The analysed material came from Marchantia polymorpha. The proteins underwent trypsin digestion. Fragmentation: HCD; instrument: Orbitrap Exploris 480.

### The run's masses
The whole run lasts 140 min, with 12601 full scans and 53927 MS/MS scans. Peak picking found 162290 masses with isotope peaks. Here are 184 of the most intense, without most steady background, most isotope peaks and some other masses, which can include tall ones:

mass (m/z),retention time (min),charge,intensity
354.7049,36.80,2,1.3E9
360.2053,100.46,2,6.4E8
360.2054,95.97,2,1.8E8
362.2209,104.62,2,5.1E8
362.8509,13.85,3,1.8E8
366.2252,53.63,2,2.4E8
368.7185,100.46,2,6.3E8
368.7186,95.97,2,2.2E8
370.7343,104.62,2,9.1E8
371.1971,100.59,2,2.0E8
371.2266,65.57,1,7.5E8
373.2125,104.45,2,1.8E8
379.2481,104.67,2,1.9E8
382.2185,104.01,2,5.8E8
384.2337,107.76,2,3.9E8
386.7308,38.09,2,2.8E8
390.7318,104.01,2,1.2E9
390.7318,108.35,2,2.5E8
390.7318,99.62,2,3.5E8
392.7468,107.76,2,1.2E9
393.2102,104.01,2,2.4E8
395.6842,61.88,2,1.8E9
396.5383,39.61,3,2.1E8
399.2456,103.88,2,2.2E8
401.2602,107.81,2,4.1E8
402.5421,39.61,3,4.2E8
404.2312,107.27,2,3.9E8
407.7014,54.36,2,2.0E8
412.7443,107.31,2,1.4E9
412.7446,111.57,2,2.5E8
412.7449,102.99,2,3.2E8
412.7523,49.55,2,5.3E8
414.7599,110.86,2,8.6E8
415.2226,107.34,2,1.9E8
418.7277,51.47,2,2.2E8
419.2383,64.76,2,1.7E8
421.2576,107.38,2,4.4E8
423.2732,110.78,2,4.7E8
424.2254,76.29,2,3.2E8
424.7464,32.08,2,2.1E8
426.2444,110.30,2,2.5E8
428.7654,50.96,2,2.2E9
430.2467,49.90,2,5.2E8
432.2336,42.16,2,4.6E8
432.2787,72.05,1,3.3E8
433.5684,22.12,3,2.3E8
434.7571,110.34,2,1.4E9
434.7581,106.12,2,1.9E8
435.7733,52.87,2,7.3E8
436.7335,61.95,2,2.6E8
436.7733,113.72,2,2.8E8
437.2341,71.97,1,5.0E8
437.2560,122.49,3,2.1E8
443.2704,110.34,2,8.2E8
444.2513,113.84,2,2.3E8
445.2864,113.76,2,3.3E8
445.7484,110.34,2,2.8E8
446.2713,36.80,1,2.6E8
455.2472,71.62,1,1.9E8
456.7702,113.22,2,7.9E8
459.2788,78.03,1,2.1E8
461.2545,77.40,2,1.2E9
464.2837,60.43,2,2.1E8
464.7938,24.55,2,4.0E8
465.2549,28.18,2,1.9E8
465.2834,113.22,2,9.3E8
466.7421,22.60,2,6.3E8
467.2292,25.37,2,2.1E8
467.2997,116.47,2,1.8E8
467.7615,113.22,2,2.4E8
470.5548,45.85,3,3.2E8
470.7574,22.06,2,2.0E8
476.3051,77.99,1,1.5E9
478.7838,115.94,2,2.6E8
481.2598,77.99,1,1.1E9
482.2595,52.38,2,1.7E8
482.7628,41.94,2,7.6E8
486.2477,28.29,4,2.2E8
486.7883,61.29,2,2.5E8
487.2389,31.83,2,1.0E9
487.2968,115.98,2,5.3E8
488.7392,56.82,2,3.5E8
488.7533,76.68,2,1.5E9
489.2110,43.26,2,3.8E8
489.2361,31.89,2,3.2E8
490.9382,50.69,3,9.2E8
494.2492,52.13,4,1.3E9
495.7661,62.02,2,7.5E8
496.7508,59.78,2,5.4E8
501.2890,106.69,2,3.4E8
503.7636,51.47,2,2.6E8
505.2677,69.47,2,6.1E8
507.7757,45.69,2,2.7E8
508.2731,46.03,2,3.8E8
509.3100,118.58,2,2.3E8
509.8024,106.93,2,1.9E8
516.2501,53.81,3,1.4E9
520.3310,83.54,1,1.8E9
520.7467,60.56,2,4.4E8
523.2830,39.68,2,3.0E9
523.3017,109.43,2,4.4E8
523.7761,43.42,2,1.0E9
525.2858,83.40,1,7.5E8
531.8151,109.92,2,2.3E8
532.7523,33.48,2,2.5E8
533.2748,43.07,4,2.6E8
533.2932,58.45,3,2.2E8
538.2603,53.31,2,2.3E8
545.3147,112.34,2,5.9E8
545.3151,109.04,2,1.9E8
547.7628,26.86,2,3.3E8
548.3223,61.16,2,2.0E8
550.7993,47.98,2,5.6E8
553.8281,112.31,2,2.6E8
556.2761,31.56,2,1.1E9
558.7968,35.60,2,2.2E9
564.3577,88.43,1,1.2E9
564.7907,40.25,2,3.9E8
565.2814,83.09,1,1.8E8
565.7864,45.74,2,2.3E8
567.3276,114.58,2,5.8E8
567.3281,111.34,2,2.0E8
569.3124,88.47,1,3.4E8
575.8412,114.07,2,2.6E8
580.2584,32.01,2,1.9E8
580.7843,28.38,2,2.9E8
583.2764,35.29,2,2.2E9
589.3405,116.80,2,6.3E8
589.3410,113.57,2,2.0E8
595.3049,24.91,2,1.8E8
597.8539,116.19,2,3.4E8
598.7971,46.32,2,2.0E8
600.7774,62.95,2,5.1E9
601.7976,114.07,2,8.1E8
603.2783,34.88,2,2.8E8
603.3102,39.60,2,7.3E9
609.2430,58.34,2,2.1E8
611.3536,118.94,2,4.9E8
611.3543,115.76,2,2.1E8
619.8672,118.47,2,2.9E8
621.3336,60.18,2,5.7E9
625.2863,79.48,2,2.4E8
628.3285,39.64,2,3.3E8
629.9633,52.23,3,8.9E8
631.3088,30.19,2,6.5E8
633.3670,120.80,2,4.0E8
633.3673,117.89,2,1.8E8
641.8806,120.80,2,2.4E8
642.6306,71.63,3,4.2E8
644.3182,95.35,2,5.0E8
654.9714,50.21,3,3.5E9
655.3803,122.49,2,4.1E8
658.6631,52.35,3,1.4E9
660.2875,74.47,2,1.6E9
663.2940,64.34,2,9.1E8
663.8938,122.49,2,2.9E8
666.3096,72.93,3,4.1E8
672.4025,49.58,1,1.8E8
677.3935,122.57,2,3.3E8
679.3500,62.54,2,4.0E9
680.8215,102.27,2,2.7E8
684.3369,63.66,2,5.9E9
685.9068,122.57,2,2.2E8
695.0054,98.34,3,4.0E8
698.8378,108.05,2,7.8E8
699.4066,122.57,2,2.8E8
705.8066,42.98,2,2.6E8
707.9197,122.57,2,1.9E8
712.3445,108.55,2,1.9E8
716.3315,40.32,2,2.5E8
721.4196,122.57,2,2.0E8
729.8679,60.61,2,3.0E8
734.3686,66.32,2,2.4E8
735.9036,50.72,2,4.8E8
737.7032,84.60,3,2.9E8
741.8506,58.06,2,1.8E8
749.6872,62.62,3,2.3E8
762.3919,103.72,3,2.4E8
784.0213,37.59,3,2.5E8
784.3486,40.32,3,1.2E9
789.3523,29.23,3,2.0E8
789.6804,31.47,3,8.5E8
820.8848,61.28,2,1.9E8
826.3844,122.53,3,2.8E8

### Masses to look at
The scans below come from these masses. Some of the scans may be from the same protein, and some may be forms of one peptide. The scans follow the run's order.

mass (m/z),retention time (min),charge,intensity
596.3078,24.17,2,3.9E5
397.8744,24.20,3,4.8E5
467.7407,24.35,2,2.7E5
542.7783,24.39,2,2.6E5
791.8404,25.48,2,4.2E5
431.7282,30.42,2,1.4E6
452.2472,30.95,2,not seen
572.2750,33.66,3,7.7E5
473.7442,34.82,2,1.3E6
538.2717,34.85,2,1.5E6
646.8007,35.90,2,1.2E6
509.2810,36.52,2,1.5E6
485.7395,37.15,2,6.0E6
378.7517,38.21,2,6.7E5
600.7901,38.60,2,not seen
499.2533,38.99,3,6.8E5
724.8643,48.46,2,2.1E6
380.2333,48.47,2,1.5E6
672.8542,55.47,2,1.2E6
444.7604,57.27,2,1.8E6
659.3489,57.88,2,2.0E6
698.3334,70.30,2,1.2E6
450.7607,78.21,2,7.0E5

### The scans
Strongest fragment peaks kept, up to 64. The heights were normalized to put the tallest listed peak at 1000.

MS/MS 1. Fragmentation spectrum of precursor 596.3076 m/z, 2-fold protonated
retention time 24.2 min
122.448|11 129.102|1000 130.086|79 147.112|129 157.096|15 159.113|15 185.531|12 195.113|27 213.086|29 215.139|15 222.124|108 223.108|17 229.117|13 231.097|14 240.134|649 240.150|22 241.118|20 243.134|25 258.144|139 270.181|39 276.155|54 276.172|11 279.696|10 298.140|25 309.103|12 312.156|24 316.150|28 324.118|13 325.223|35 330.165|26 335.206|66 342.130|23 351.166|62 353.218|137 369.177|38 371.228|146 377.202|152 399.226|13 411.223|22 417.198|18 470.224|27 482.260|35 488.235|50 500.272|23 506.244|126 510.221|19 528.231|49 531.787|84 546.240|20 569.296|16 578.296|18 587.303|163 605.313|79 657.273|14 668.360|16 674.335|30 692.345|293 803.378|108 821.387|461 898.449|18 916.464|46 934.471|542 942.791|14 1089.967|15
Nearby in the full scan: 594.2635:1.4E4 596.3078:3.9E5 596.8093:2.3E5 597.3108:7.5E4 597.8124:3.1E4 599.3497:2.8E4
Proposed peptides:
#1 EKIESVETEK [99%]
From: C2 domain-containing protein (AXG93_879s1070, A0A176WS12)
Annotation: 147.112 [y1] | 276.155 [y2] | 377.202 [y3] | 506.244 [y4] | 605.313 [y5] | 692.345 [y6] | 821.387 [y7] | 934.471 [y8] | 531.787 [y9²⁺] | 258.144 [b2] | 371.228 [b3] | 500.272 [b4] | 587.303 [b5] | 916.464 [b8] | 129.102 [y1-H2O] | 130.086 [y1-NH3] | 488.235 [y4-H2O] | 674.335 [y6-H2O] | 803.378 [y7-H2O] | 240.134 [b2-H2O] | 241.118 [b2-NH3] | 353.218 [b3-H2O] | 482.260 [b4-H2O] | 569.296 [b5-H2O] | 668.360 [b6-H2O] | 898.449 [b8-H2O] | 213.086 [int ET-H2O] | 215.139 [int IE-CO] | 229.117 [int VE] | 231.097 [int ET] | 243.134 [int IE] | 298.140 [int ESV-H2O] | 312.156 [int IES-H2O] | 316.150 [int ESV] | 330.165 [int IES] | 417.198 [int SVET]

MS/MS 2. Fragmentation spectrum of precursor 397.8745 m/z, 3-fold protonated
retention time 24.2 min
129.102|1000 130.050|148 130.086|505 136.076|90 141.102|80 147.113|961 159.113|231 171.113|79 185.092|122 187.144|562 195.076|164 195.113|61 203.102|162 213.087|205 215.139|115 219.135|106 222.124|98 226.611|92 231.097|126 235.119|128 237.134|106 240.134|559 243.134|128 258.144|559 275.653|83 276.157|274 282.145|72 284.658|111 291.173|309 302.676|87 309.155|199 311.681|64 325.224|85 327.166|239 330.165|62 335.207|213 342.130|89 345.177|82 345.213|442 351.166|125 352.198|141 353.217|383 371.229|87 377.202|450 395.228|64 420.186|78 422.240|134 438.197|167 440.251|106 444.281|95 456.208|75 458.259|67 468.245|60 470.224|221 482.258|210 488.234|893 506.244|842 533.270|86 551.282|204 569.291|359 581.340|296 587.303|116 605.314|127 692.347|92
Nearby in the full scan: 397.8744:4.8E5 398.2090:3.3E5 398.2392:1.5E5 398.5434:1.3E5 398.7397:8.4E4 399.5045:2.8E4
The same neutral mass as scan 1, at another charge and at about the same time. Recurring here: scan 1's b3, b5, y1, y2, y3, y4, y5 and y6.
Proposed peptides:
#1 EKIESVETEK [99%]
From: C2 domain-containing protein (AXG93_879s1070, A0A176WS12)
Annotation: 147.113 [y1] | 276.157 [y2] | 377.202 [y3] | 506.244 [y4] | 605.314 [y5] | 692.347 [y6] | 258.144 [b2] | 371.229 [b3] | 587.303 [b5] | 129.102 [y1-H2O] | 130.086 [y1-NH3] | 488.234 [y4-H2O] | 240.134 [b2-H2O] | 353.217 [b3-H2O] | 482.258 [b4-H2O] | 569.291 [b5-H2O] | 203.102 [int ET-CO] | 213.087 [int ET-H2O] | 215.139 [int IE-CO] | 231.097 [int ET] | 243.134 [int IE] | 330.165 [int IES] | 458.259 [int KIES]

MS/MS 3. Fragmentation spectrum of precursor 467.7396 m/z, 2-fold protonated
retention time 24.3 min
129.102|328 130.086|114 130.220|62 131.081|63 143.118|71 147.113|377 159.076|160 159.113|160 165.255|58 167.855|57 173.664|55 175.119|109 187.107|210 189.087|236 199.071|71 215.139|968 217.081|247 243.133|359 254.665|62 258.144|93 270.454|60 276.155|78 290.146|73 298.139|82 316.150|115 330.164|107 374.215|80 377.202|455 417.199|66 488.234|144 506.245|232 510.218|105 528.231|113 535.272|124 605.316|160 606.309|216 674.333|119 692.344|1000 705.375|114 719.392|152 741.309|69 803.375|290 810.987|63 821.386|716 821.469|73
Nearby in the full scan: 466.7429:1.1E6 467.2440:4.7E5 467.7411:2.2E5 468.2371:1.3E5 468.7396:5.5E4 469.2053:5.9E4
Against scan 1, the neutral mass is about 257.14 Da lighter. The peaks in common include scan 1's y1, y2, y3, y4, y5, y6 and y7. Shifted by that mass: scan 1's b4 to 243.133 (b2 here), b5 to 330.164 (b3 here).
Proposed peptides:
#1 IESVETEK [99%]
From: C2 domain-containing protein (AXG93_879s1070, A0A176WS12)
Annotation: 147.113 [y1] | 276.155 [y2] | 377.202 [y3] | 506.245 [y4] | 605.316 [y5] | 692.344 [y6] | 821.386 [y7] | 243.133 [b2] | 330.164 [b3] | 129.102 [y1-H2O] | 130.086 [y1-NH3] | 258.144 [y2-H2O] | 488.234 [y4-H2O] | 674.333 [y6-H2O] | 803.375 [y7-H2O] | 215.139 [a2] | 159.113 [int SV-CO] | 187.107 [int SV] | 189.087 [int ES-CO] | 199.071 [int ES-H2O] | 217.081 [int ES] | 298.139 [int ESV-H2O] | 316.150 [int ESV] | 417.199 [int SVET]

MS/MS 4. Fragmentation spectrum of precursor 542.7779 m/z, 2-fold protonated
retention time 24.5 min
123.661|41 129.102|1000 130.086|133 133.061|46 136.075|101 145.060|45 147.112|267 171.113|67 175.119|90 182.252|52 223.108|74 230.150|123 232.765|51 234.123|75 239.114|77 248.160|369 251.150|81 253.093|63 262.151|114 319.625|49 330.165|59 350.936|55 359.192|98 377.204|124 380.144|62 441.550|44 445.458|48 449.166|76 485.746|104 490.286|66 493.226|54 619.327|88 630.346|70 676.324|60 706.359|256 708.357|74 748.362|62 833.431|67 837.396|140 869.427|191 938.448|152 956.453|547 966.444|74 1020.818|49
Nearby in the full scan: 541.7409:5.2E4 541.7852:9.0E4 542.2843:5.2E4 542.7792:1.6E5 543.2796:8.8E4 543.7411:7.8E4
Proposed peptides:
#1 KSYSELETK [99%]
From: C2 domain-containing protein (AXG93_879s1070, A0A176WS12)
Annotation: 147.112 [y1] | 248.160 [y2] | 377.204 [y3] | 490.286 [y4] | 619.327 [y5] | 706.359 [y6] | 869.427 [y7] | 956.453 [y8] | 708.357 [b6] | 837.396 [b7] | 938.448 [b8] | 129.102 [y1-H2O] | 130.086 [y1-NH3] | 230.150 [y2-H2O] | 359.192 [y3-H2O] | 330.165 [int SEL] | 380.144 [int YSE] | 493.226 [int YSEL] | 136.075 [Imm-Y]

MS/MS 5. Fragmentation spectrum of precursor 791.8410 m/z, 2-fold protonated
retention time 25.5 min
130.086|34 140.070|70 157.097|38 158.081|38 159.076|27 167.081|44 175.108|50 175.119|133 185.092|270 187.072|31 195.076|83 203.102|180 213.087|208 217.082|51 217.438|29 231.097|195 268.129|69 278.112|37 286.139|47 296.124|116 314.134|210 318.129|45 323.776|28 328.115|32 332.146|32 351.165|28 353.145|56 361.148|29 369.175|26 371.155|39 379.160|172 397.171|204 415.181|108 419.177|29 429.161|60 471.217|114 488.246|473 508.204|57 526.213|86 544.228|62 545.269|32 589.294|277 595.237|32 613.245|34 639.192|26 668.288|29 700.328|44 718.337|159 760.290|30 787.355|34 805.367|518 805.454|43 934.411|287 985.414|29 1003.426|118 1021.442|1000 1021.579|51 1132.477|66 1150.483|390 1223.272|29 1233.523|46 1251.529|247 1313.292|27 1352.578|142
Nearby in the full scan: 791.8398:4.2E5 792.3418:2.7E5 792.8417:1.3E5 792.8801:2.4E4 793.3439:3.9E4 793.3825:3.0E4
Proposed peptides:
#1 ETTTESESETPSER [99%]
From: AB hydrolase-1 domain-containing protein (AXG93_1748s1160, A0A176VIV9)
Annotation: 175.119 [y1] | 488.246 [y4] | 589.294 [y5] | 718.337 [y6] | 805.367 [y7] | 934.411 [y8] | 1021.442 [y9] | 1150.483 [y10] | 1251.529 [y11] | 1352.578 [y12] | 231.097 [b2] | 332.146 [b3] | 471.217 [y4-NH3] | 700.328 [y6-H2O] | 787.355 [y7-H2O] | 1003.426 [y9-H2O] | 1132.477 [y10-H2O] | 1233.523 [y11-H2O] | 213.087 [b2-H2O] | 314.134 [b3-H2O] | 415.181 [b4-H2O] | 544.228 [b5-H2O] | 203.102 [a2] | 157.097 [int PS-CO] | 167.081 [int PS-H2O] | 185.092 [int PS] | 217.082 [int ES] | 268.129 [int TPS-H2O] | 286.139 [int TPS] | 318.129 [int TES] | 419.177 [int TTES]

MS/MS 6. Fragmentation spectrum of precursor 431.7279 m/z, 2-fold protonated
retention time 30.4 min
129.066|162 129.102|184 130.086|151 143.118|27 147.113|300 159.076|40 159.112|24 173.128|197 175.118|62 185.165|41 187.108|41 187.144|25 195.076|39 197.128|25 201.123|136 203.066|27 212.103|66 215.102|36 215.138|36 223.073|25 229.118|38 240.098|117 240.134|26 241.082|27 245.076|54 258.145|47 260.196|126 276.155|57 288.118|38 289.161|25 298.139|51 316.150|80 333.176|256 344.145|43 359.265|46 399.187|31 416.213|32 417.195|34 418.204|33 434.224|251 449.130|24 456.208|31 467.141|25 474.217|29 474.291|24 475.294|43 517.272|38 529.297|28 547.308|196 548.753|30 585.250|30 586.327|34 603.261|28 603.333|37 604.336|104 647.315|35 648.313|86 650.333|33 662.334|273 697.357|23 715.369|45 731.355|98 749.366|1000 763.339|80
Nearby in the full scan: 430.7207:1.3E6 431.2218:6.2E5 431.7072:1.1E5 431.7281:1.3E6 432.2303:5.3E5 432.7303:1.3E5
Proposed peptides:
#1 ISDLTGEK [99%]
From: C2 domain-containing protein (AXG93_879s1070, A0A176WS12)
Annotation: 147.113 [y1] | 276.155 [y2] | 333.176 [y3] | 434.224 [y4] | 547.308 [y5] | 662.334 [y6] | 749.366 [y7] | 201.123 [b2] | 316.150 [b3] | 129.102 [y1-H2O] | 130.086 [y1-NH3] | 258.145 [y2-H2O] | 416.213 [y4-H2O] | 417.195 [y4-NH3] | 529.297 [y5-H2O] | 731.355 [y7-H2O] | 298.139 [b3-H2O] | 173.128 [a2] | 159.076 [int TG] | 187.144 [int LT-CO] | 197.128 [int LT-H2O] | 203.066 [int SD] | 215.138 [int LT] | 229.118 [int DL] | 288.118 [int TGE]

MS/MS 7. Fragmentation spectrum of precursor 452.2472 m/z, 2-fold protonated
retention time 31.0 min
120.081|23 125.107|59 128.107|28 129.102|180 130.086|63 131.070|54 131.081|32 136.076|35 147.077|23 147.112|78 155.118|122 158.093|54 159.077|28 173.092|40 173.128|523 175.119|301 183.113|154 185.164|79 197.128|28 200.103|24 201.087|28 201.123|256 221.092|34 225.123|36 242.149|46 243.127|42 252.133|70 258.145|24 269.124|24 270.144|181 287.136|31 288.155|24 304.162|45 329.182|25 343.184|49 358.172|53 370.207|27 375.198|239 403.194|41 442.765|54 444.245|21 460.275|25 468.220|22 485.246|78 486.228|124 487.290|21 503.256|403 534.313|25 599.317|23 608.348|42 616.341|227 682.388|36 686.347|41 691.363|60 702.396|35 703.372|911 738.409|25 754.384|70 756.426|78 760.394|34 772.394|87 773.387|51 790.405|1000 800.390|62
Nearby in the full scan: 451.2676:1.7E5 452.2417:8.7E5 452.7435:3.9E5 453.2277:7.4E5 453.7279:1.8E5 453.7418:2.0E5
Proposed peptides:
#1 LSSLQAER [99%]
From: C2 domain-containing protein (AXG93_879s1070, A0A176WS12)
Annotation: 175.119 [y1] | 304.162 [y2] | 375.198 [y3] | 503.256 [y4] | 252.133 [y4²⁺] | 616.341 [y5] | 703.372 [y6] | 790.405 [y7] | 201.123 [b2] | 288.155 [b3] | 158.093 [y1-NH3] | 287.136 [y2-NH3] | 358.172 [y3-NH3] | 485.246 [y4-H2O] | 486.228 [y4-NH3] | 243.127 [y4-H2O²⁺] | 599.317 [y5-NH3] | 686.347 [y6-NH3] | 343.184 [y6-H2O²⁺] | 772.394 [y7-H2O] | 183.113 [b2-H2O] | 270.144 [b3-H2O] | 173.128 [a2] | 173.092 [int AE-CO] | 200.103 [int QA] | 201.087 [int AE] | 242.149 [int LQ] | 329.182 [int SLQ]

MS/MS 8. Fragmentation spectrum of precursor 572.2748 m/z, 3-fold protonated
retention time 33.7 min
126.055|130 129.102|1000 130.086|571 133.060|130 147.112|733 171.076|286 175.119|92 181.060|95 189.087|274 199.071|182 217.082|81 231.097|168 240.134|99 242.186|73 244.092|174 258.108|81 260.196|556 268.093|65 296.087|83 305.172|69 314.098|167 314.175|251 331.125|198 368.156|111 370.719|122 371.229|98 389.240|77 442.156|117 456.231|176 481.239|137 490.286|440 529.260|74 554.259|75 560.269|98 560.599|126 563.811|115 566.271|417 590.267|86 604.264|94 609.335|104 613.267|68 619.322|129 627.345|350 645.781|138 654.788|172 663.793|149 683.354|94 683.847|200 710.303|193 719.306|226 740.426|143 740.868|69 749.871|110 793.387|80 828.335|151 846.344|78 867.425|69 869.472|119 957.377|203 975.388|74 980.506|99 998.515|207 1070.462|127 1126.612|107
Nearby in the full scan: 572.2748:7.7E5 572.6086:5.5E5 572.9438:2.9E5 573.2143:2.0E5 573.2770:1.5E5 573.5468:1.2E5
Proposed peptides:
#1 ESDQEKEELHTELK [99%]
From: C2 domain-containing protein (AXG93_879s1070, A0A176WS12)
Annotation: 147.112 [y1] | 260.196 [y2] | 389.240 [y3] | 490.286 [y4] | 627.345 [y5] | 314.175 [y5²⁺] | 740.426 [y6] | 370.719 [y6²⁺] | 869.472 [y7] | 998.515 [y8] | 1126.612 [y9] | 563.811 [y9²⁺] | 749.871 [y12²⁺] | 793.387 [y13²⁺] | 529.260 [y13³⁺] | 217.082 [b2] | 846.344 [b7] | 975.388 [b8] | 613.267 [b10²⁺] | 663.793 [b11²⁺] | 129.102 [y1-H2O] | 130.086 [y1-NH3] | 242.186 [y2-H2O] | 371.229 [y3-H2O] | 609.335 [y5-H2O] | 305.172 [y5-H2O²⁺] | 980.506 [y8-H2O] | 619.322 [y10-H2O²⁺] | 683.354 [y11-H2O²⁺] | 683.847 [y11-NH3²⁺] | 740.868 [y12-H2O²⁺] | 199.071 [b2-H2O] | 314.098 [b3-H2O] | 442.156 [b4-H2O] | 828.335 [b7-H2O] | 957.377 [b8-H2O] | 1070.462 [b9-H2O] | 604.264 [b10-H2O²⁺] | 654.788 [b11-H2O²⁺] | 719.306 [b12-H2O²⁺] | 189.087 [a2] | 566.271 [p-H2O³⁺] | 231.097 [int TE] | 244.092 [int DQ] | 258.108 [int QE] | 331.125 [int SDQ] | 368.156 [int HTE] | 481.239 [int ELHT]

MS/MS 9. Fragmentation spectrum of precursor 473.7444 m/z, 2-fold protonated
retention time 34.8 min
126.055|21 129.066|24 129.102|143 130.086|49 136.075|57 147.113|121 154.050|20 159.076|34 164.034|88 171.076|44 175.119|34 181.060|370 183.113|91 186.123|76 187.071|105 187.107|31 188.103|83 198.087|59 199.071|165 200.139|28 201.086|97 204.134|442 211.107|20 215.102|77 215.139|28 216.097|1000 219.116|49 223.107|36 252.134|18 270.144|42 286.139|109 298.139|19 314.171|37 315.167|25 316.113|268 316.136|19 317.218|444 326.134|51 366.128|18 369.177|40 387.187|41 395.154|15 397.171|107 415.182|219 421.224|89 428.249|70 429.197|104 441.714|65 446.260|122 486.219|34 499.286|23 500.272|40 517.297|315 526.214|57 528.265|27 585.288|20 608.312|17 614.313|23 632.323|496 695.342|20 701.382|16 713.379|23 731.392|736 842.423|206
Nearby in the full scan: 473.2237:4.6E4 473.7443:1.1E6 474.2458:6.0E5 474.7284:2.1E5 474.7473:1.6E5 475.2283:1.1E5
Proposed peptides:
#1 SQVDAELGK [99%]
From: C2 domain-containing protein (AXG93_879s1070, A0A176WS12)
Annotation: 147.113 [y1] | 204.134 [y2] | 317.218 [y3] | 446.260 [y4] | 517.297 [y5] | 632.323 [y6] | 731.392 [y7] | 216.097 [b2] | 315.167 [b3] | 129.102 [y1-H2O] | 130.086 [y1-NH3] | 186.123 [y2-H2O] | 187.107 [y2-NH3] | 428.249 [y4-H2O] | 499.286 [y5-H2O] | 500.272 [y5-NH3] | 614.313 [y6-H2O] | 713.379 [y7-H2O] | 842.423 [y8-NH3] | 421.224 [y8-H2O²⁺] | 198.087 [b2-H2O] | 199.071 [b2-NH3] | 298.139 [b3-NH3] | 188.103 [a2] | 159.076 [int DA-CO] | 187.071 [int DA] | 201.086 [int AE] | 215.102 [int VD] | 286.139 [int VDA] | 314.171 [int AEL] | 316.113 [int DAE] | 415.182 [int VDAE] | 429.197 [int DAEL]

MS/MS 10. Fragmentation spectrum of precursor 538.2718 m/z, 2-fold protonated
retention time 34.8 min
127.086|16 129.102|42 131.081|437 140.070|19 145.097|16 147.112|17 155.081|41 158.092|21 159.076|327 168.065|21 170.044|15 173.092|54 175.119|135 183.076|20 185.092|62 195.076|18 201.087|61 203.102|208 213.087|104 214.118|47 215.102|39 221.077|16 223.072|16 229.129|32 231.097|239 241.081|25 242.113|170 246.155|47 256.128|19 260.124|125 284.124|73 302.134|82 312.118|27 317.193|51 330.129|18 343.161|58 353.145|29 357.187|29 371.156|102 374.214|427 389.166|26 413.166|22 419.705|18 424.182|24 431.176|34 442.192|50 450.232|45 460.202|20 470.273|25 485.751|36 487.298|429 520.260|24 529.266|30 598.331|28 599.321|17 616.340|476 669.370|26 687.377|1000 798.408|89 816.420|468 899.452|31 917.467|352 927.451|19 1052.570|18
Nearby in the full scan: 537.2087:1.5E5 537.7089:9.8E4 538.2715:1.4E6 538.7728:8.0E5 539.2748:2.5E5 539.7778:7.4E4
Proposed peptides:
#1 SATEAELGAAR [99%]
From: C2 domain-containing protein (AXG93_879s1070, A0A176WS12)
Annotation: 175.119 [y1] | 246.155 [y2] | 317.193 [y3] | 374.214 [y4] | 487.298 [y5] | 616.340 [y6] | 687.377 [y7] | 816.420 [y8] | 917.467 [y9] | 159.076 [b2] | 260.124 [b3] | 389.166 [b4] | 460.202 [b5] | 158.092 [y1-NH3] | 229.129 [y2-NH3] | 357.187 [y4-NH3] | 470.273 [y5-NH3] | 598.331 [y6-H2O] | 669.370 [y7-H2O] | 798.408 [y8-H2O] | 899.452 [y9-H2O] | 450.232 [y9-H2O²⁺] | 485.751 [y10-H2O²⁺] | 242.113 [b3-H2O] | 371.156 [b4-H2O] | 442.192 [b5-H2O] | 131.081 [a2] | 529.266 [p-H2O²⁺] | 145.097 [int AT-CO] | 155.081 [int AT-H2O] | 173.092 [int AT] | 183.076 [int EA-H2O] | 201.087 [int EA] | 203.102 [int TE-CO] | 213.087 [int TE-H2O] | 231.097 [int TE] | 284.124 [int ATE-H2O] | 302.134 [int ATE] | 312.118 [int EAE-H2O] | 330.129 [int EAE] | 431.176 [int TEAE]

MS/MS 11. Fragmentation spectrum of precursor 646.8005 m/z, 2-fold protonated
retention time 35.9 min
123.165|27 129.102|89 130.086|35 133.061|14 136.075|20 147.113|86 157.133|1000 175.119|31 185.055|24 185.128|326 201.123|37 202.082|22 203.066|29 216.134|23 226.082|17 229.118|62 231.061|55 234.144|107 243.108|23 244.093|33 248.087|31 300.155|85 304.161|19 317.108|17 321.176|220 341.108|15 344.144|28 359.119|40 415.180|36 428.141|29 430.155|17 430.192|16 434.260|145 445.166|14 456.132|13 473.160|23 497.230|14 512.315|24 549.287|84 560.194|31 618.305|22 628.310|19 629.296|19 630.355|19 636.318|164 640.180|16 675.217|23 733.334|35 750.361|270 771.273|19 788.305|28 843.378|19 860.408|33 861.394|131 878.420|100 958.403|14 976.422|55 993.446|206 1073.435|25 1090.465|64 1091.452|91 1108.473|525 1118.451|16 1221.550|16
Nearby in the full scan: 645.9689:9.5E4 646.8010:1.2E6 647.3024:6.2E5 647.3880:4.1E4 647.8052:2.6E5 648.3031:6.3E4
Proposed peptides:
#1 ALDDQNSDLSSK [99%]
From: C2 domain-containing protein (AXG93_879s1070, A0A176WS12)
Annotation: 147.113 [y1] | 234.144 [y2] | 321.176 [y3] | 434.260 [y4] | 549.287 [y5] | 636.318 [y6] | 750.361 [y7] | 878.420 [y8] | 993.446 [y9] | 497.230 [y9²⁺] | 1108.473 [y10] | 1221.550 [y11] | 185.128 [b2] | 300.155 [b3] | 415.180 [b4] | 129.102 [y1-H2O] | 130.086 [y1-NH3] | 216.134 [y2-H2O] | 618.305 [y6-H2O] | 733.334 [y7-NH3] | 860.408 [y8-H2O] | 861.394 [y8-NH3] | 976.422 [y9-NH3] | 1090.465 [y10-H2O] | 1091.452 [y10-NH3] | 157.133 [a2] | 185.055 [int SD-H2O] | 201.123 [int LS] | 202.082 [int NS] | 203.066 [int SD] | 229.118 [int LD] | 231.061 [int DD] | 243.108 [int QN] | 244.093 [int DQ] | 317.108 [int NSD] | 344.144 [int LDD] | 359.119 [int DDQ] | 430.192 [int NSDL] | 445.166 [int DQNS] | 473.160 [int DDQN]

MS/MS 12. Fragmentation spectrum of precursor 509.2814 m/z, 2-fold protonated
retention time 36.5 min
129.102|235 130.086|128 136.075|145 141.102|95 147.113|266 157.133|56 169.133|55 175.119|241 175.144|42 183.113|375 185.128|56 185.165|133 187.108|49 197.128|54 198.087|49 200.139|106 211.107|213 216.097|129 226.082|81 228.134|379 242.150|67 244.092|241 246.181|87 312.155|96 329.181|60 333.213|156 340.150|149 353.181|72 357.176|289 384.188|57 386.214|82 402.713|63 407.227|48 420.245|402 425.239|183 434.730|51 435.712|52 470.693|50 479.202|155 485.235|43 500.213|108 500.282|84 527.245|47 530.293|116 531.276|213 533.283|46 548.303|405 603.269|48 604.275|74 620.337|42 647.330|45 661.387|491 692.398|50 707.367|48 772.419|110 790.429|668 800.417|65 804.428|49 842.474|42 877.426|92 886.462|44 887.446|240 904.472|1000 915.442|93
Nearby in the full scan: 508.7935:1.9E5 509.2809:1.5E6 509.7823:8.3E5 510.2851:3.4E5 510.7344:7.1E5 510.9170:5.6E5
Proposed peptides:
#1 INELQSSVK [99%]
From: C2 domain-containing protein (AXG93_879s1070, A0A176WS12)
Annotation: 147.113 [y1] | 246.181 [y2] | 333.213 [y3] | 420.245 [y4] | 548.303 [y5] | 661.387 [y6] | 790.429 [y7] | 904.472 [y8] | 228.134 [b2] | 357.176 [b3] | 129.102 [y1-H2O] | 130.086 [y1-NH3] | 530.293 [y5-H2O] | 531.276 [y5-NH3] | 772.419 [y7-H2O] | 886.462 [y8-H2O] | 887.446 [y8-NH3] | 211.107 [b2-NH3] | 340.150 [b3-NH3] | 200.139 [a2] | 329.181 [a3] | 500.282 [p-H2O²⁺] | 187.108 [int SV] | 198.087 [int QS-H2O] | 216.097 [int QS] | 226.082 [int NE-H2O] | 242.150 [int LQ] | 244.092 [int NE] | 485.235 [int NELQ]

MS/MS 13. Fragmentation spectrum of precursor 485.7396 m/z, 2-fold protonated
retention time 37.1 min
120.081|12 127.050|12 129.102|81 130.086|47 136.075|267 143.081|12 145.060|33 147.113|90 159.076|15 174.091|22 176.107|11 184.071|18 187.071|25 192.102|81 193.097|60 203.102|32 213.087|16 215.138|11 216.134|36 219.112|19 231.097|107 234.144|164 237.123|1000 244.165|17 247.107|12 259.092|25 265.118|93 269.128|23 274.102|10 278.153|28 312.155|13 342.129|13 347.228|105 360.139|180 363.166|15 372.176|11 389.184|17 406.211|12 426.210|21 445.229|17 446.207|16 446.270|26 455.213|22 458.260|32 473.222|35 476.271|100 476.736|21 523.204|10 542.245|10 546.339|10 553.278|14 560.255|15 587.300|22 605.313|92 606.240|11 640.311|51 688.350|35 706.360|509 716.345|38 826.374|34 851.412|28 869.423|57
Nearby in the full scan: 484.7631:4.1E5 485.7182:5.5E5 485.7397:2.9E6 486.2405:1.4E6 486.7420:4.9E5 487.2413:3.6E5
Proposed peptides:
#1 TYTEELSK [99%]
From: Pescadillo homolog (AXG93_138s1080, A0A176VMK7)
Annotation: 147.113 [y1] | 234.144 [y2] | 347.228 [y3] | 476.271 [y4] | 605.313 [y5] | 706.360 [y6] | 869.423 [y7] | 265.118 [b2] | 129.102 [y1-H2O] | 130.086 [y1-NH3] | 216.134 [y2-H2O] | 458.260 [y4-H2O] | 587.300 [y5-H2O] | 688.350 [y6-H2O] | 851.412 [y7-H2O] | 426.210 [y7-H2O²⁺] | 247.107 [b2-H2O] | 606.240 [b5-H2O] | 237.123 [a2] | 476.736 [p-H2O²⁺] | 203.102 [int TE-CO] | 213.087 [int TE-H2O] | 231.097 [int TE] | 259.092 [int EE] | 342.129 [int TEE-H2O] | 360.139 [int TEE] | 372.176 [int EEL] | 473.222 [int TEEL] | 523.204 [int YTEE] | 136.075 [Imm-Y]

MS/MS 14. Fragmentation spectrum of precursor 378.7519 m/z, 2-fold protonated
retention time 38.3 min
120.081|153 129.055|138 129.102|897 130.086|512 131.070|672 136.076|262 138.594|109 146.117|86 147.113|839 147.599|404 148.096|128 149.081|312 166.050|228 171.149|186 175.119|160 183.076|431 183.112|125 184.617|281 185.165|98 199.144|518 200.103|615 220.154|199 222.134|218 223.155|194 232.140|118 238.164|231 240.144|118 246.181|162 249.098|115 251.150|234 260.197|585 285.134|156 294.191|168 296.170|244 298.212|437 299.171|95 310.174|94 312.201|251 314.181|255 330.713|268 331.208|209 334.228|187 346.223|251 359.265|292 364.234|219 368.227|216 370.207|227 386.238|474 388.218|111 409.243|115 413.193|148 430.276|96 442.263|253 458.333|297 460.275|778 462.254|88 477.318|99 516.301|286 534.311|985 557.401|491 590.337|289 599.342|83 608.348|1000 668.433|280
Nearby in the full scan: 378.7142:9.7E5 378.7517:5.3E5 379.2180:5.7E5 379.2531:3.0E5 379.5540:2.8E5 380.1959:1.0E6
Proposed peptides:
#1 AQVVVIK [98%]
From: AB hydrolase-1 domain-containing protein (AXG93_1748s1160, A0A176VIV9)
Annotation: 147.113 [y1] | 260.197 [y2] | 359.265 [y3] | 458.333 [y4] | 557.401 [y5] | 200.103 [b2] | 299.171 [b3] | 129.102 [y1-H2O] | 130.086 [y1-NH3] | 668.433 [y6-NH3] | 183.076 [b2-NH3] | 298.212 [int VVV]

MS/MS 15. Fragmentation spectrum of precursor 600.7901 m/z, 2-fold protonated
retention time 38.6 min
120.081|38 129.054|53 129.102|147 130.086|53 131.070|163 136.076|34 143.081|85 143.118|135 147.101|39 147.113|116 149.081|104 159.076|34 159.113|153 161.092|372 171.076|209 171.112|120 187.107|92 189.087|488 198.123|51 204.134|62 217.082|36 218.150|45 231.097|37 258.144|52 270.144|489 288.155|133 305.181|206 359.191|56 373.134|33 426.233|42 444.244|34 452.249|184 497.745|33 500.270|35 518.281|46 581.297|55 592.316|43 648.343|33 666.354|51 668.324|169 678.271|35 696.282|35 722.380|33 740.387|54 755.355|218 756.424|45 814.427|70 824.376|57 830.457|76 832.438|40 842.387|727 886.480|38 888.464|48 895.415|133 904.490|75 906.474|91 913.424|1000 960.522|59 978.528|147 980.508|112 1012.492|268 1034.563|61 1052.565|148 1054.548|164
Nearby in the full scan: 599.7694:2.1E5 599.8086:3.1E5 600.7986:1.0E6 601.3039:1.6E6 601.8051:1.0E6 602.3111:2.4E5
Proposed peptides:
#1 TSVASSSEFSAK [99%]
From: C2 domain-containing protein (AXG93_879s1070, A0A176WS12)
Annotation: 147.113 [y1] | 218.150 [y2] | 305.181 [y3] | 452.249 [y4] | 581.297 [y5] | 668.324 [y6] | 755.355 [y7] | 842.387 [y8] | 913.424 [y9] | 1012.492 [y10] | 189.087 [b2] | 288.155 [b3] | 359.191 [b4] | 129.102 [y1-H2O] | 130.086 [y1-NH3] | 824.376 [y8-H2O] | 895.415 [y9-H2O] | 497.745 [y10-H2O²⁺] | 171.076 [b2-H2O] | 270.144 [b3-H2O] | 161.092 [a2] | 143.118 [int VA-CO] | 159.076 [int AS] | 159.113 [int SV-CO] | 171.112 [int VA] | 187.107 [int SV] | 217.082 [int SE] | 258.144 [int SVA] | 120.081 [Imm-F]

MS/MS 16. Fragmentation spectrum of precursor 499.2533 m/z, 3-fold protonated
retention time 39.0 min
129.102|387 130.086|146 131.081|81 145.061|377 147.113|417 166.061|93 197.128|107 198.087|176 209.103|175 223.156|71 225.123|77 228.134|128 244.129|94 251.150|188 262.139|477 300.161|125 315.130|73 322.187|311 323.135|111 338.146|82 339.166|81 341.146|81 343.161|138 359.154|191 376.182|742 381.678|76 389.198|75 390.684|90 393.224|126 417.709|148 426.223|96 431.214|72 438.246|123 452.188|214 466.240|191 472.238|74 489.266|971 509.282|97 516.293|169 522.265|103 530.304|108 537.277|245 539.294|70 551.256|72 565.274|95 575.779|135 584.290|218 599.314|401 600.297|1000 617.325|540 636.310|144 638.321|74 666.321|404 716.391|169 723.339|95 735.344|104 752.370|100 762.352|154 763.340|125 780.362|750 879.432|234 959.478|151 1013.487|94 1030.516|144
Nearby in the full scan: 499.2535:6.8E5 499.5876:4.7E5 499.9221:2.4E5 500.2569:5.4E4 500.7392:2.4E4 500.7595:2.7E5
Proposed peptides:
#1 GSALHAENVQLNDK [99%]
From: C2 domain-containing protein (AXG93_879s1070, A0A176WS12)
Annotation: 147.113 [y1] | 262.139 [y2] | 376.182 [y3] | 489.266 [y4] | 617.325 [y5] | 716.391 [y6] | 959.478 [y8] | 1030.516 [y9] | 584.290 [y10²⁺] | 145.061 [b2] | 466.240 [b5] | 537.277 [b6] | 666.321 [b7] | 780.362 [b8] | 390.684 [b8²⁺] | 879.432 [b9] | 129.102 [y1-H2O] | 130.086 [y1-NH3] | 244.129 [y2-H2O] | 359.154 [y3-NH3] | 472.238 [y4-NH3] | 599.314 [y5-H2O] | 600.297 [y5-NH3] | 300.161 [y5-H2O²⁺] | 1013.487 [y9-NH3] | 575.779 [y10-NH3²⁺] | 198.087 [b3-H2O] | 762.352 [b8-H2O] | 763.340 [b8-NH3] | 381.678 [b8-H2O²⁺] | 431.214 [b9-H2O²⁺] | 438.246 [a5] | 509.282 [a6] | 638.321 [a7] | 752.370 [a8] | 209.103 [int HA] | 223.156 [int LH-CO] | 228.134 [int VQ] | 251.150 [int LH] | 315.130 [int AEN] | 322.187 [int ALH] | 338.146 [int HAE] | 343.161 [int ENV] | 393.224 [int ALHA] | 452.188 [int HAEN]

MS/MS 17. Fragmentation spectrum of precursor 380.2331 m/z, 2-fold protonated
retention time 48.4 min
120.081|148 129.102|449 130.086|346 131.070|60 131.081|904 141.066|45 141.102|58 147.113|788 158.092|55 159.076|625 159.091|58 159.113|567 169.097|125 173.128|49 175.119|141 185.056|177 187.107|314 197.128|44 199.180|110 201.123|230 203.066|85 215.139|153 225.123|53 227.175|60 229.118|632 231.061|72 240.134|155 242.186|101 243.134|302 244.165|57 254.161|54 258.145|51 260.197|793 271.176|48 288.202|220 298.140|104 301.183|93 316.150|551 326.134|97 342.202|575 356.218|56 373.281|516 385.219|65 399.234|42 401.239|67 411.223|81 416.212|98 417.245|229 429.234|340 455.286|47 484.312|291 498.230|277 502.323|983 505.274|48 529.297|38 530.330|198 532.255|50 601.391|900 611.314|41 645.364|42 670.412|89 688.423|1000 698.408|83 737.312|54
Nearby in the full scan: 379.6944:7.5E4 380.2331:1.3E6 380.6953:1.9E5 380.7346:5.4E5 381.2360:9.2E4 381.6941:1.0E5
Proposed peptides:
#1 ASVELLK [99%]
From: Pescadillo homolog (AXG93_138s1080, A0A176VMK7)
Annotation: 147.113 [y1] | 260.197 [y2] | 373.281 [y3] | 502.323 [y4] | 601.391 [y5] | 688.423 [y6] | 159.076 [b2] | 258.145 [b3] | 129.102 [y1-H2O] | 130.086 [y1-NH3] | 242.186 [y2-H2O] | 484.312 [y4-H2O] | 670.412 [y6-H2O] | 141.066 [b2-H2O] | 240.134 [b3-H2O] | 131.081 [a2] | 159.113 [int SV-CO] | 169.097 [int SV-H2O] | 187.107 [int SV] | 199.180 [int LL-CO] | 201.123 [int VE-CO] | 215.139 [int EL-CO] | 225.123 [int EL-H2O] | 227.175 [int LL] | 229.118 [int VE] | 243.134 [int EL] | 298.140 [int SVE-H2O] | 316.150 [int SVE] | 342.202 [int VEL] | 356.218 [int ELL] | 429.234 [int SVEL] | 455.286 [int VELL]

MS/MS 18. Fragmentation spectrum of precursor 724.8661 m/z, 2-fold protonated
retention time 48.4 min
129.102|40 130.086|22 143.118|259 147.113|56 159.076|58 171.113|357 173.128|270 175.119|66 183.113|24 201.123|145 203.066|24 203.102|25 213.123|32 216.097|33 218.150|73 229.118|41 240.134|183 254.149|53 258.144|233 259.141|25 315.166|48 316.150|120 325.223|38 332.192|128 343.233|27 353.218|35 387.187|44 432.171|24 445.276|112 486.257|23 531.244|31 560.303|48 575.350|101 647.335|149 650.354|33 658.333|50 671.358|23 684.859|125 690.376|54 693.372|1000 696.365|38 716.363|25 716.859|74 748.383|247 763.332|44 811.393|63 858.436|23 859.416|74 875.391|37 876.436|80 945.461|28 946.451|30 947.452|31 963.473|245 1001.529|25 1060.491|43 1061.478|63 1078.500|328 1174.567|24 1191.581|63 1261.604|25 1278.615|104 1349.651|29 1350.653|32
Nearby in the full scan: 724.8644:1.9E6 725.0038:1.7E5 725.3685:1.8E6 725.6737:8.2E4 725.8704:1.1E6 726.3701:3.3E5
Proposed peptides:
#1 VASLDSQTSDLNAK [99%]
From: C2 domain-containing protein (AXG93_879s1070, A0A176WS12)
Annotation: 147.113 [y1] | 218.150 [y2] | 332.192 [y3] | 445.276 [y4] | 560.303 [y5] | 647.335 [y6] | 748.383 [y7] | 876.436 [y8] | 963.473 [y9] | 1078.500 [y10] | 1191.581 [y11] | 1278.615 [y12] | 1349.651 [y13] | 171.113 [b2] | 258.144 [b3] | 486.257 [b5] | 129.102 [y1-H2O] | 130.086 [y1-NH3] | 201.123 [y2-NH3] | 315.166 [y3-NH3] | 858.436 [y8-H2O] | 859.416 [y8-NH3] | 945.461 [y9-H2O] | 946.451 [y9-NH3] | 1060.491 [y10-H2O] | 1061.478 [y10-NH3] | 531.244 [y10-NH3²⁺] | 1174.567 [y11-NH3] | 240.134 [b3-H2O] | 353.218 [b4-H2O] | 143.118 [a2] | 159.076 [int AS] | 203.066 [int DS] | 216.097 [int SQ] | 229.118 [int LD] | 316.150 [int SLD] | 387.187 [int ASLD] | 432.171 [int DSQT] | 947.452 [y9-NH3 M+1] | 1350.653 [y13 M+1]

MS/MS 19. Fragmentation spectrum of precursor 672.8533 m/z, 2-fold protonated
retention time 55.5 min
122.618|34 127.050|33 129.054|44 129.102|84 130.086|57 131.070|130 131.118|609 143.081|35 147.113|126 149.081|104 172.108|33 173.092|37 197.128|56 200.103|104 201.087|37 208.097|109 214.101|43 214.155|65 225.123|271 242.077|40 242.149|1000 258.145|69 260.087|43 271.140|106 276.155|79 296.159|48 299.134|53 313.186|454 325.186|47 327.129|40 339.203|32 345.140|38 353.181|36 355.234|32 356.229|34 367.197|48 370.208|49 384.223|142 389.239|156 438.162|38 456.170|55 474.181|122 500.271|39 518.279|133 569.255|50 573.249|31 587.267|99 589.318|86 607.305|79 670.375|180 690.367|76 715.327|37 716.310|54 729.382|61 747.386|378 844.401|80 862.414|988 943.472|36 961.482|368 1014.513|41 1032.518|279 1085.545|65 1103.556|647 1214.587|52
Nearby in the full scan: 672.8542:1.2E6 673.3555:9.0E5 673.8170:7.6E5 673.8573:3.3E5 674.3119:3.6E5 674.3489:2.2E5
Proposed peptides:
#1 LQAAVN[+0.9840]GTAELEK [99%]
From: C2 domain-containing protein (AXG93_879s1070, A0A176WS12)
Annotation: 147.113 [y1] | 276.155 [y2] | 389.239 [y3] | 518.279 [y4] | 589.318 [y5] | 690.367 [y6] | 747.386 [y7] | 862.414 [y8] | 961.482 [y9] | 1032.518 [y10] | 1103.556 [y11] | 242.149 [b2] | 313.186 [b3] | 384.223 [b4] | 129.102 [y1-H2O] | 130.086 [y1-NH3] | 258.145 [y2-H2O] | 500.271 [y4-H2O] | 729.382 [y7-H2O] | 844.401 [y8-H2O] | 943.472 [y9-H2O] | 1014.513 [y10-H2O] | 1085.545 [y11-H2O] | 1214.587 [y12-NH3] | 607.305 [y12-H2O²⁺] | 225.123 [b2-NH3] | 296.159 [b3-NH3] | 367.197 [b4-NH3] | 214.155 [a2] | 356.229 [a4] | 143.081 [int AA] | 172.108 [int QA-CO] | 173.092 [int TA] | 200.103 [int QA] | 201.087 [int AE] | 271.140 [int QAA] | 345.140 [int N[+0.9840]GTA] | 370.208 [int QAAV]

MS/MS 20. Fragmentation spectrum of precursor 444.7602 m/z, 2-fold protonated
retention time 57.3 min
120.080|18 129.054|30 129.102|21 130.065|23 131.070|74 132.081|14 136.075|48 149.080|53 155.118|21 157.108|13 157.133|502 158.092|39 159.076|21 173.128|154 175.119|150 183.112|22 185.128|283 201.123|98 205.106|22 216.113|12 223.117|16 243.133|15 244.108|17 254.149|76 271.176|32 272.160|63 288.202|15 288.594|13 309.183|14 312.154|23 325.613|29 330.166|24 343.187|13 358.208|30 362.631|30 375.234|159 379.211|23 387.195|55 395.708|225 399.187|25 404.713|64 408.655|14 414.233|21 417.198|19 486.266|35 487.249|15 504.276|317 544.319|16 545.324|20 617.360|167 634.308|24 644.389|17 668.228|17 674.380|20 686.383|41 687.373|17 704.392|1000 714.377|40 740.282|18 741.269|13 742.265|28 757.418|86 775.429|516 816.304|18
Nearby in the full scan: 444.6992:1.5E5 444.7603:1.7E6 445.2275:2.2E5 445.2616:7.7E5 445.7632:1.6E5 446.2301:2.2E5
Proposed peptides:
#1 LASLESIR [99%]
From: C2 domain-containing protein (AXG93_879s1070, A0A176WS12)
Annotation: 175.119 [y1] | 288.202 [y2] | 375.234 [y3] | 504.276 [y4] | 617.360 [y5] | 309.183 [y5²⁺] | 704.392 [y6] | 775.429 [y7] | 185.128 [b2] | 272.160 [b3] | 157.108 [y1-H2O] | 158.092 [y1-NH3] | 271.176 [y2-NH3] | 358.208 [y3-NH3] | 486.266 [y4-H2O] | 487.249 [y4-NH3] | 686.383 [y6-H2O] | 757.418 [y7-H2O] | 379.211 [y7-H2O²⁺] | 254.149 [b3-H2O] | 157.133 [a2] | 159.076 [int AS] | 173.128 [int SL-CO] | 183.112 [int SL-H2O] | 201.123 [int SL] | 243.133 [int LE] | 312.154 [int SLE-H2O] | 330.166 [int SLE] | 417.198 [int SLES]

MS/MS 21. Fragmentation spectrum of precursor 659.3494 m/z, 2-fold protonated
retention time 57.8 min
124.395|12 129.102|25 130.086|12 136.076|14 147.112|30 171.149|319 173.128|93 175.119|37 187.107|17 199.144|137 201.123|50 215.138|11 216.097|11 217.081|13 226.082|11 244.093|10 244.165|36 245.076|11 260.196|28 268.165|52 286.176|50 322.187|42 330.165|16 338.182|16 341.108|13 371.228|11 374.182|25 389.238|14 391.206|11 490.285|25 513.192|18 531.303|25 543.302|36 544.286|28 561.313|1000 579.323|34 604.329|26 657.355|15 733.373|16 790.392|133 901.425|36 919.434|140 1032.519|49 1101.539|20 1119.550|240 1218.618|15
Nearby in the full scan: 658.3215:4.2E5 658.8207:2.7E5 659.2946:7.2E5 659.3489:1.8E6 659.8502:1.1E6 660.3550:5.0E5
Proposed peptides:
#1 VVSLEGENTELK [99%]
From: C2 domain-containing protein (AXG93_879s1070, A0A176WS12)
Annotation: 147.112 [y1] | 260.196 [y2] | 389.238 [y3] | 490.285 [y4] | 604.329 [y5] | 733.373 [y6] | 790.392 [y7] | 919.434 [y8] | 1032.519 [y9] | 1119.550 [y10] | 1218.618 [y11] | 199.144 [b2] | 286.176 [b3] | 129.102 [y1-H2O] | 130.086 [y1-NH3] | 371.228 [y3-H2O] | 901.425 [y8-H2O] | 1101.539 [y10-H2O] | 268.165 [b3-H2O] | 171.149 [a2] | 173.128 [int SL-CO] | 187.107 [int VS] | 201.123 [int SL] | 216.097 [int NT] | 226.082 [int EN-H2O] | 244.093 [int EN] | 330.165 [int SLE]

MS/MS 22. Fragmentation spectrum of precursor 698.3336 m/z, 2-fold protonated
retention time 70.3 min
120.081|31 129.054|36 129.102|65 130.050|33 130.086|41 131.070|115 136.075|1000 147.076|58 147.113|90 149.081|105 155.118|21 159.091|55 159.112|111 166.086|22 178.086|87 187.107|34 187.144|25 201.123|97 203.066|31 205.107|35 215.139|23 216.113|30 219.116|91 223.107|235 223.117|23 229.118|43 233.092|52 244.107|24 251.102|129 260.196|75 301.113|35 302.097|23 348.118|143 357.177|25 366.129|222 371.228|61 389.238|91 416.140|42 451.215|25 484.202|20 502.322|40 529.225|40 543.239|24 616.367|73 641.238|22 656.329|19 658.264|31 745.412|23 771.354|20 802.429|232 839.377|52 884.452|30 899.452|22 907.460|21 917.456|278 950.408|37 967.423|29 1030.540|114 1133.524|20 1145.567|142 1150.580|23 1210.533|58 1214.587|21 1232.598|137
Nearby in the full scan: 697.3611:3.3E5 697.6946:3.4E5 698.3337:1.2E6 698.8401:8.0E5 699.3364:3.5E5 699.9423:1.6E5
Proposed peptides:
#1 YSDLDGENIELK [99%]
From: C2 domain-containing protein (AXG93_879s1070, A0A176WS12)
Annotation: 147.113 [y1] | 260.196 [y2] | 389.238 [y3] | 502.322 [y4] | 616.367 [y5] | 745.412 [y6] | 802.429 [y7] | 917.456 [y8] | 1030.540 [y9] | 1145.567 [y10] | 1232.598 [y11] | 251.102 [b2] | 366.129 [b3] | 129.102 [y1-H2O] | 130.086 [y1-NH3] | 371.228 [y3-H2O] | 899.452 [y8-H2O] | 1214.587 [y11-H2O] | 233.092 [b2-H2O] | 348.118 [b3-H2O] | 223.107 [a2] | 201.123 [int DL-CO] | 203.066 [int SD] | 229.118 [int DL] | 301.113 [int GEN] | 302.097 [int DGE] | 357.177 [int ENI] | 416.140 [int DGEN] | 136.075 [Imm-Y]

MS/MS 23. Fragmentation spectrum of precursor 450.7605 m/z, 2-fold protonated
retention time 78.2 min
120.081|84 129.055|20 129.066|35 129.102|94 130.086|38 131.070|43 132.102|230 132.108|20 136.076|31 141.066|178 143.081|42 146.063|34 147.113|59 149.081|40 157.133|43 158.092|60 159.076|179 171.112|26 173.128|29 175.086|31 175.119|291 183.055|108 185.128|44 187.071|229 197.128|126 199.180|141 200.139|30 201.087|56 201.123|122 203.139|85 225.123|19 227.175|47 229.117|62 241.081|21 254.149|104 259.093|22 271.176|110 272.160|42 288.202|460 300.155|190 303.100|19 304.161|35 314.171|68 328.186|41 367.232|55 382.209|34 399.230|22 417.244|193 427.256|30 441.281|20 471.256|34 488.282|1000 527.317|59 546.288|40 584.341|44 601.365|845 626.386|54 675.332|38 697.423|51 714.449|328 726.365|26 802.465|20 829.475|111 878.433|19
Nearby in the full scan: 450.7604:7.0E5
Proposed peptides:
#1 ADLLAEIR [99%]
From: C2 domain-containing protein (AXG93_879s1070, A0A176WS12)
Annotation: 175.119 [y1] | 288.202 [y2] | 417.244 [y3] | 488.282 [y4] | 601.365 [y5] | 714.449 [y6] | 829.475 [y7] | 187.071 [b2] | 300.155 [b3] | 158.092 [y1-NH3] | 271.176 [y2-NH3] | 399.230 [y3-H2O] | 471.256 [y4-NH3] | 584.341 [y5-NH3] | 697.423 [y6-NH3] | 159.076 [a2] | 272.160 [a3] | 157.133 [int LA-CO] | 185.128 [int LA] | 199.180 [int LL-CO] | 201.087 [int AE] | 201.123 [int DL-CO] | 227.175 [int LL] | 229.117 [int DL] | 314.171 [int LAE] | 427.256 [int LLAE]

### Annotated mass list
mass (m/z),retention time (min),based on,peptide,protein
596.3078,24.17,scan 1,EKIESVETEK,C2 domain-containing protein (A0A176WS12)
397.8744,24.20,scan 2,EKIESVETEK,C2 domain-containing protein (A0A176WS12)
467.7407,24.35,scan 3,IESVETEK,C2 domain-containing protein (A0A176WS12)
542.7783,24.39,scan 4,KSYSELETK,C2 domain-containing protein (A0A176WS12)
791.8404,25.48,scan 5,ETTTESESETPSER,AB hydrolase-1 domain-containing protein (A0A176VIV9)
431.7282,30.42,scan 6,ISDLTGEK,C2 domain-containing protein (A0A176WS12)
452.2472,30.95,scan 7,LSSLQAER,C2 domain-containing protein (A0A176WS12)
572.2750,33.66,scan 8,ESDQEKEELHTELK,C2 domain-containing protein (A0A176WS12)
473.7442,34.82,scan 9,SQVDAELGK,C2 domain-containing protein (A0A176WS12)
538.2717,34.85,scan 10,SATEAELGAAR,C2 domain-containing protein (A0A176WS12)
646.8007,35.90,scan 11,ALDDQNSDLSSK,C2 domain-containing protein (A0A176WS12)
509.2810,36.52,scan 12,INELQSSVK,C2 domain-containing protein (A0A176WS12)
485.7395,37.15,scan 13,TYTEELSK,Pescadillo homolog (A0A176VMK7)
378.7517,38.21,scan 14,AQVVVIK,AB hydrolase-1 domain-containing protein (A0A176VIV9)
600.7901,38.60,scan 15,TSVASSSEFSAK,C2 domain-containing protein (A0A176WS12)
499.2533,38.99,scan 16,GSALHAENVQLNDK,C2 domain-containing protein (A0A176WS12)
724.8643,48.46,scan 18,VASLDSQTSDLNAK,C2 domain-containing protein (A0A176WS12)
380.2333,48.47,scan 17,ASVELLK,Pescadillo homolog (A0A176VMK7)
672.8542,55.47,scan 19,LQAAVN[+0.9840]GTAELEK,C2 domain-containing protein (A0A176WS12)
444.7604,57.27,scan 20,LASLESIR,C2 domain-containing protein (A0A176WS12)
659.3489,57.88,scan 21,VVSLEGENTELK,C2 domain-containing protein (A0A176WS12)
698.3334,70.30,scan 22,YSDLDGENIELK,C2 domain-containing protein (A0A176WS12)
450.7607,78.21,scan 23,ADLLAEIR,C2 domain-containing protein (A0A176WS12)

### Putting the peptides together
- Scans 1, 2, 3, 4, 6, 7, 8, 9, 10, 11, 12, 15, 16, 18, 19, 20, 21, 22 and 23: 18 peptides of C2 domain-containing protein (AXG93_879s1070, A0A176WS12). These scans cover residues 279-287, 352-364, 373-386, 471-478, 507-514, 632-653, 676-689, 695-706, 758-779, 928-939, 977-988, 1148-1156, 1204-1211, 1261-1271 and 1303-1311 of its 1505 residues.
- Scans 5 and 14: 2 peptides of AB hydrolase-1 domain-containing protein (AXG93_1748s1160, A0A176VIV9). These scans cover residues 343-349 and 375-388 of its 391 residues.
- Scans 13 and 17: 2 peptides of Pescadillo homolog (AXG93_138s1080, A0A176VMK7). These scans cover residues 470-477 and 546-552 of its 569 residues.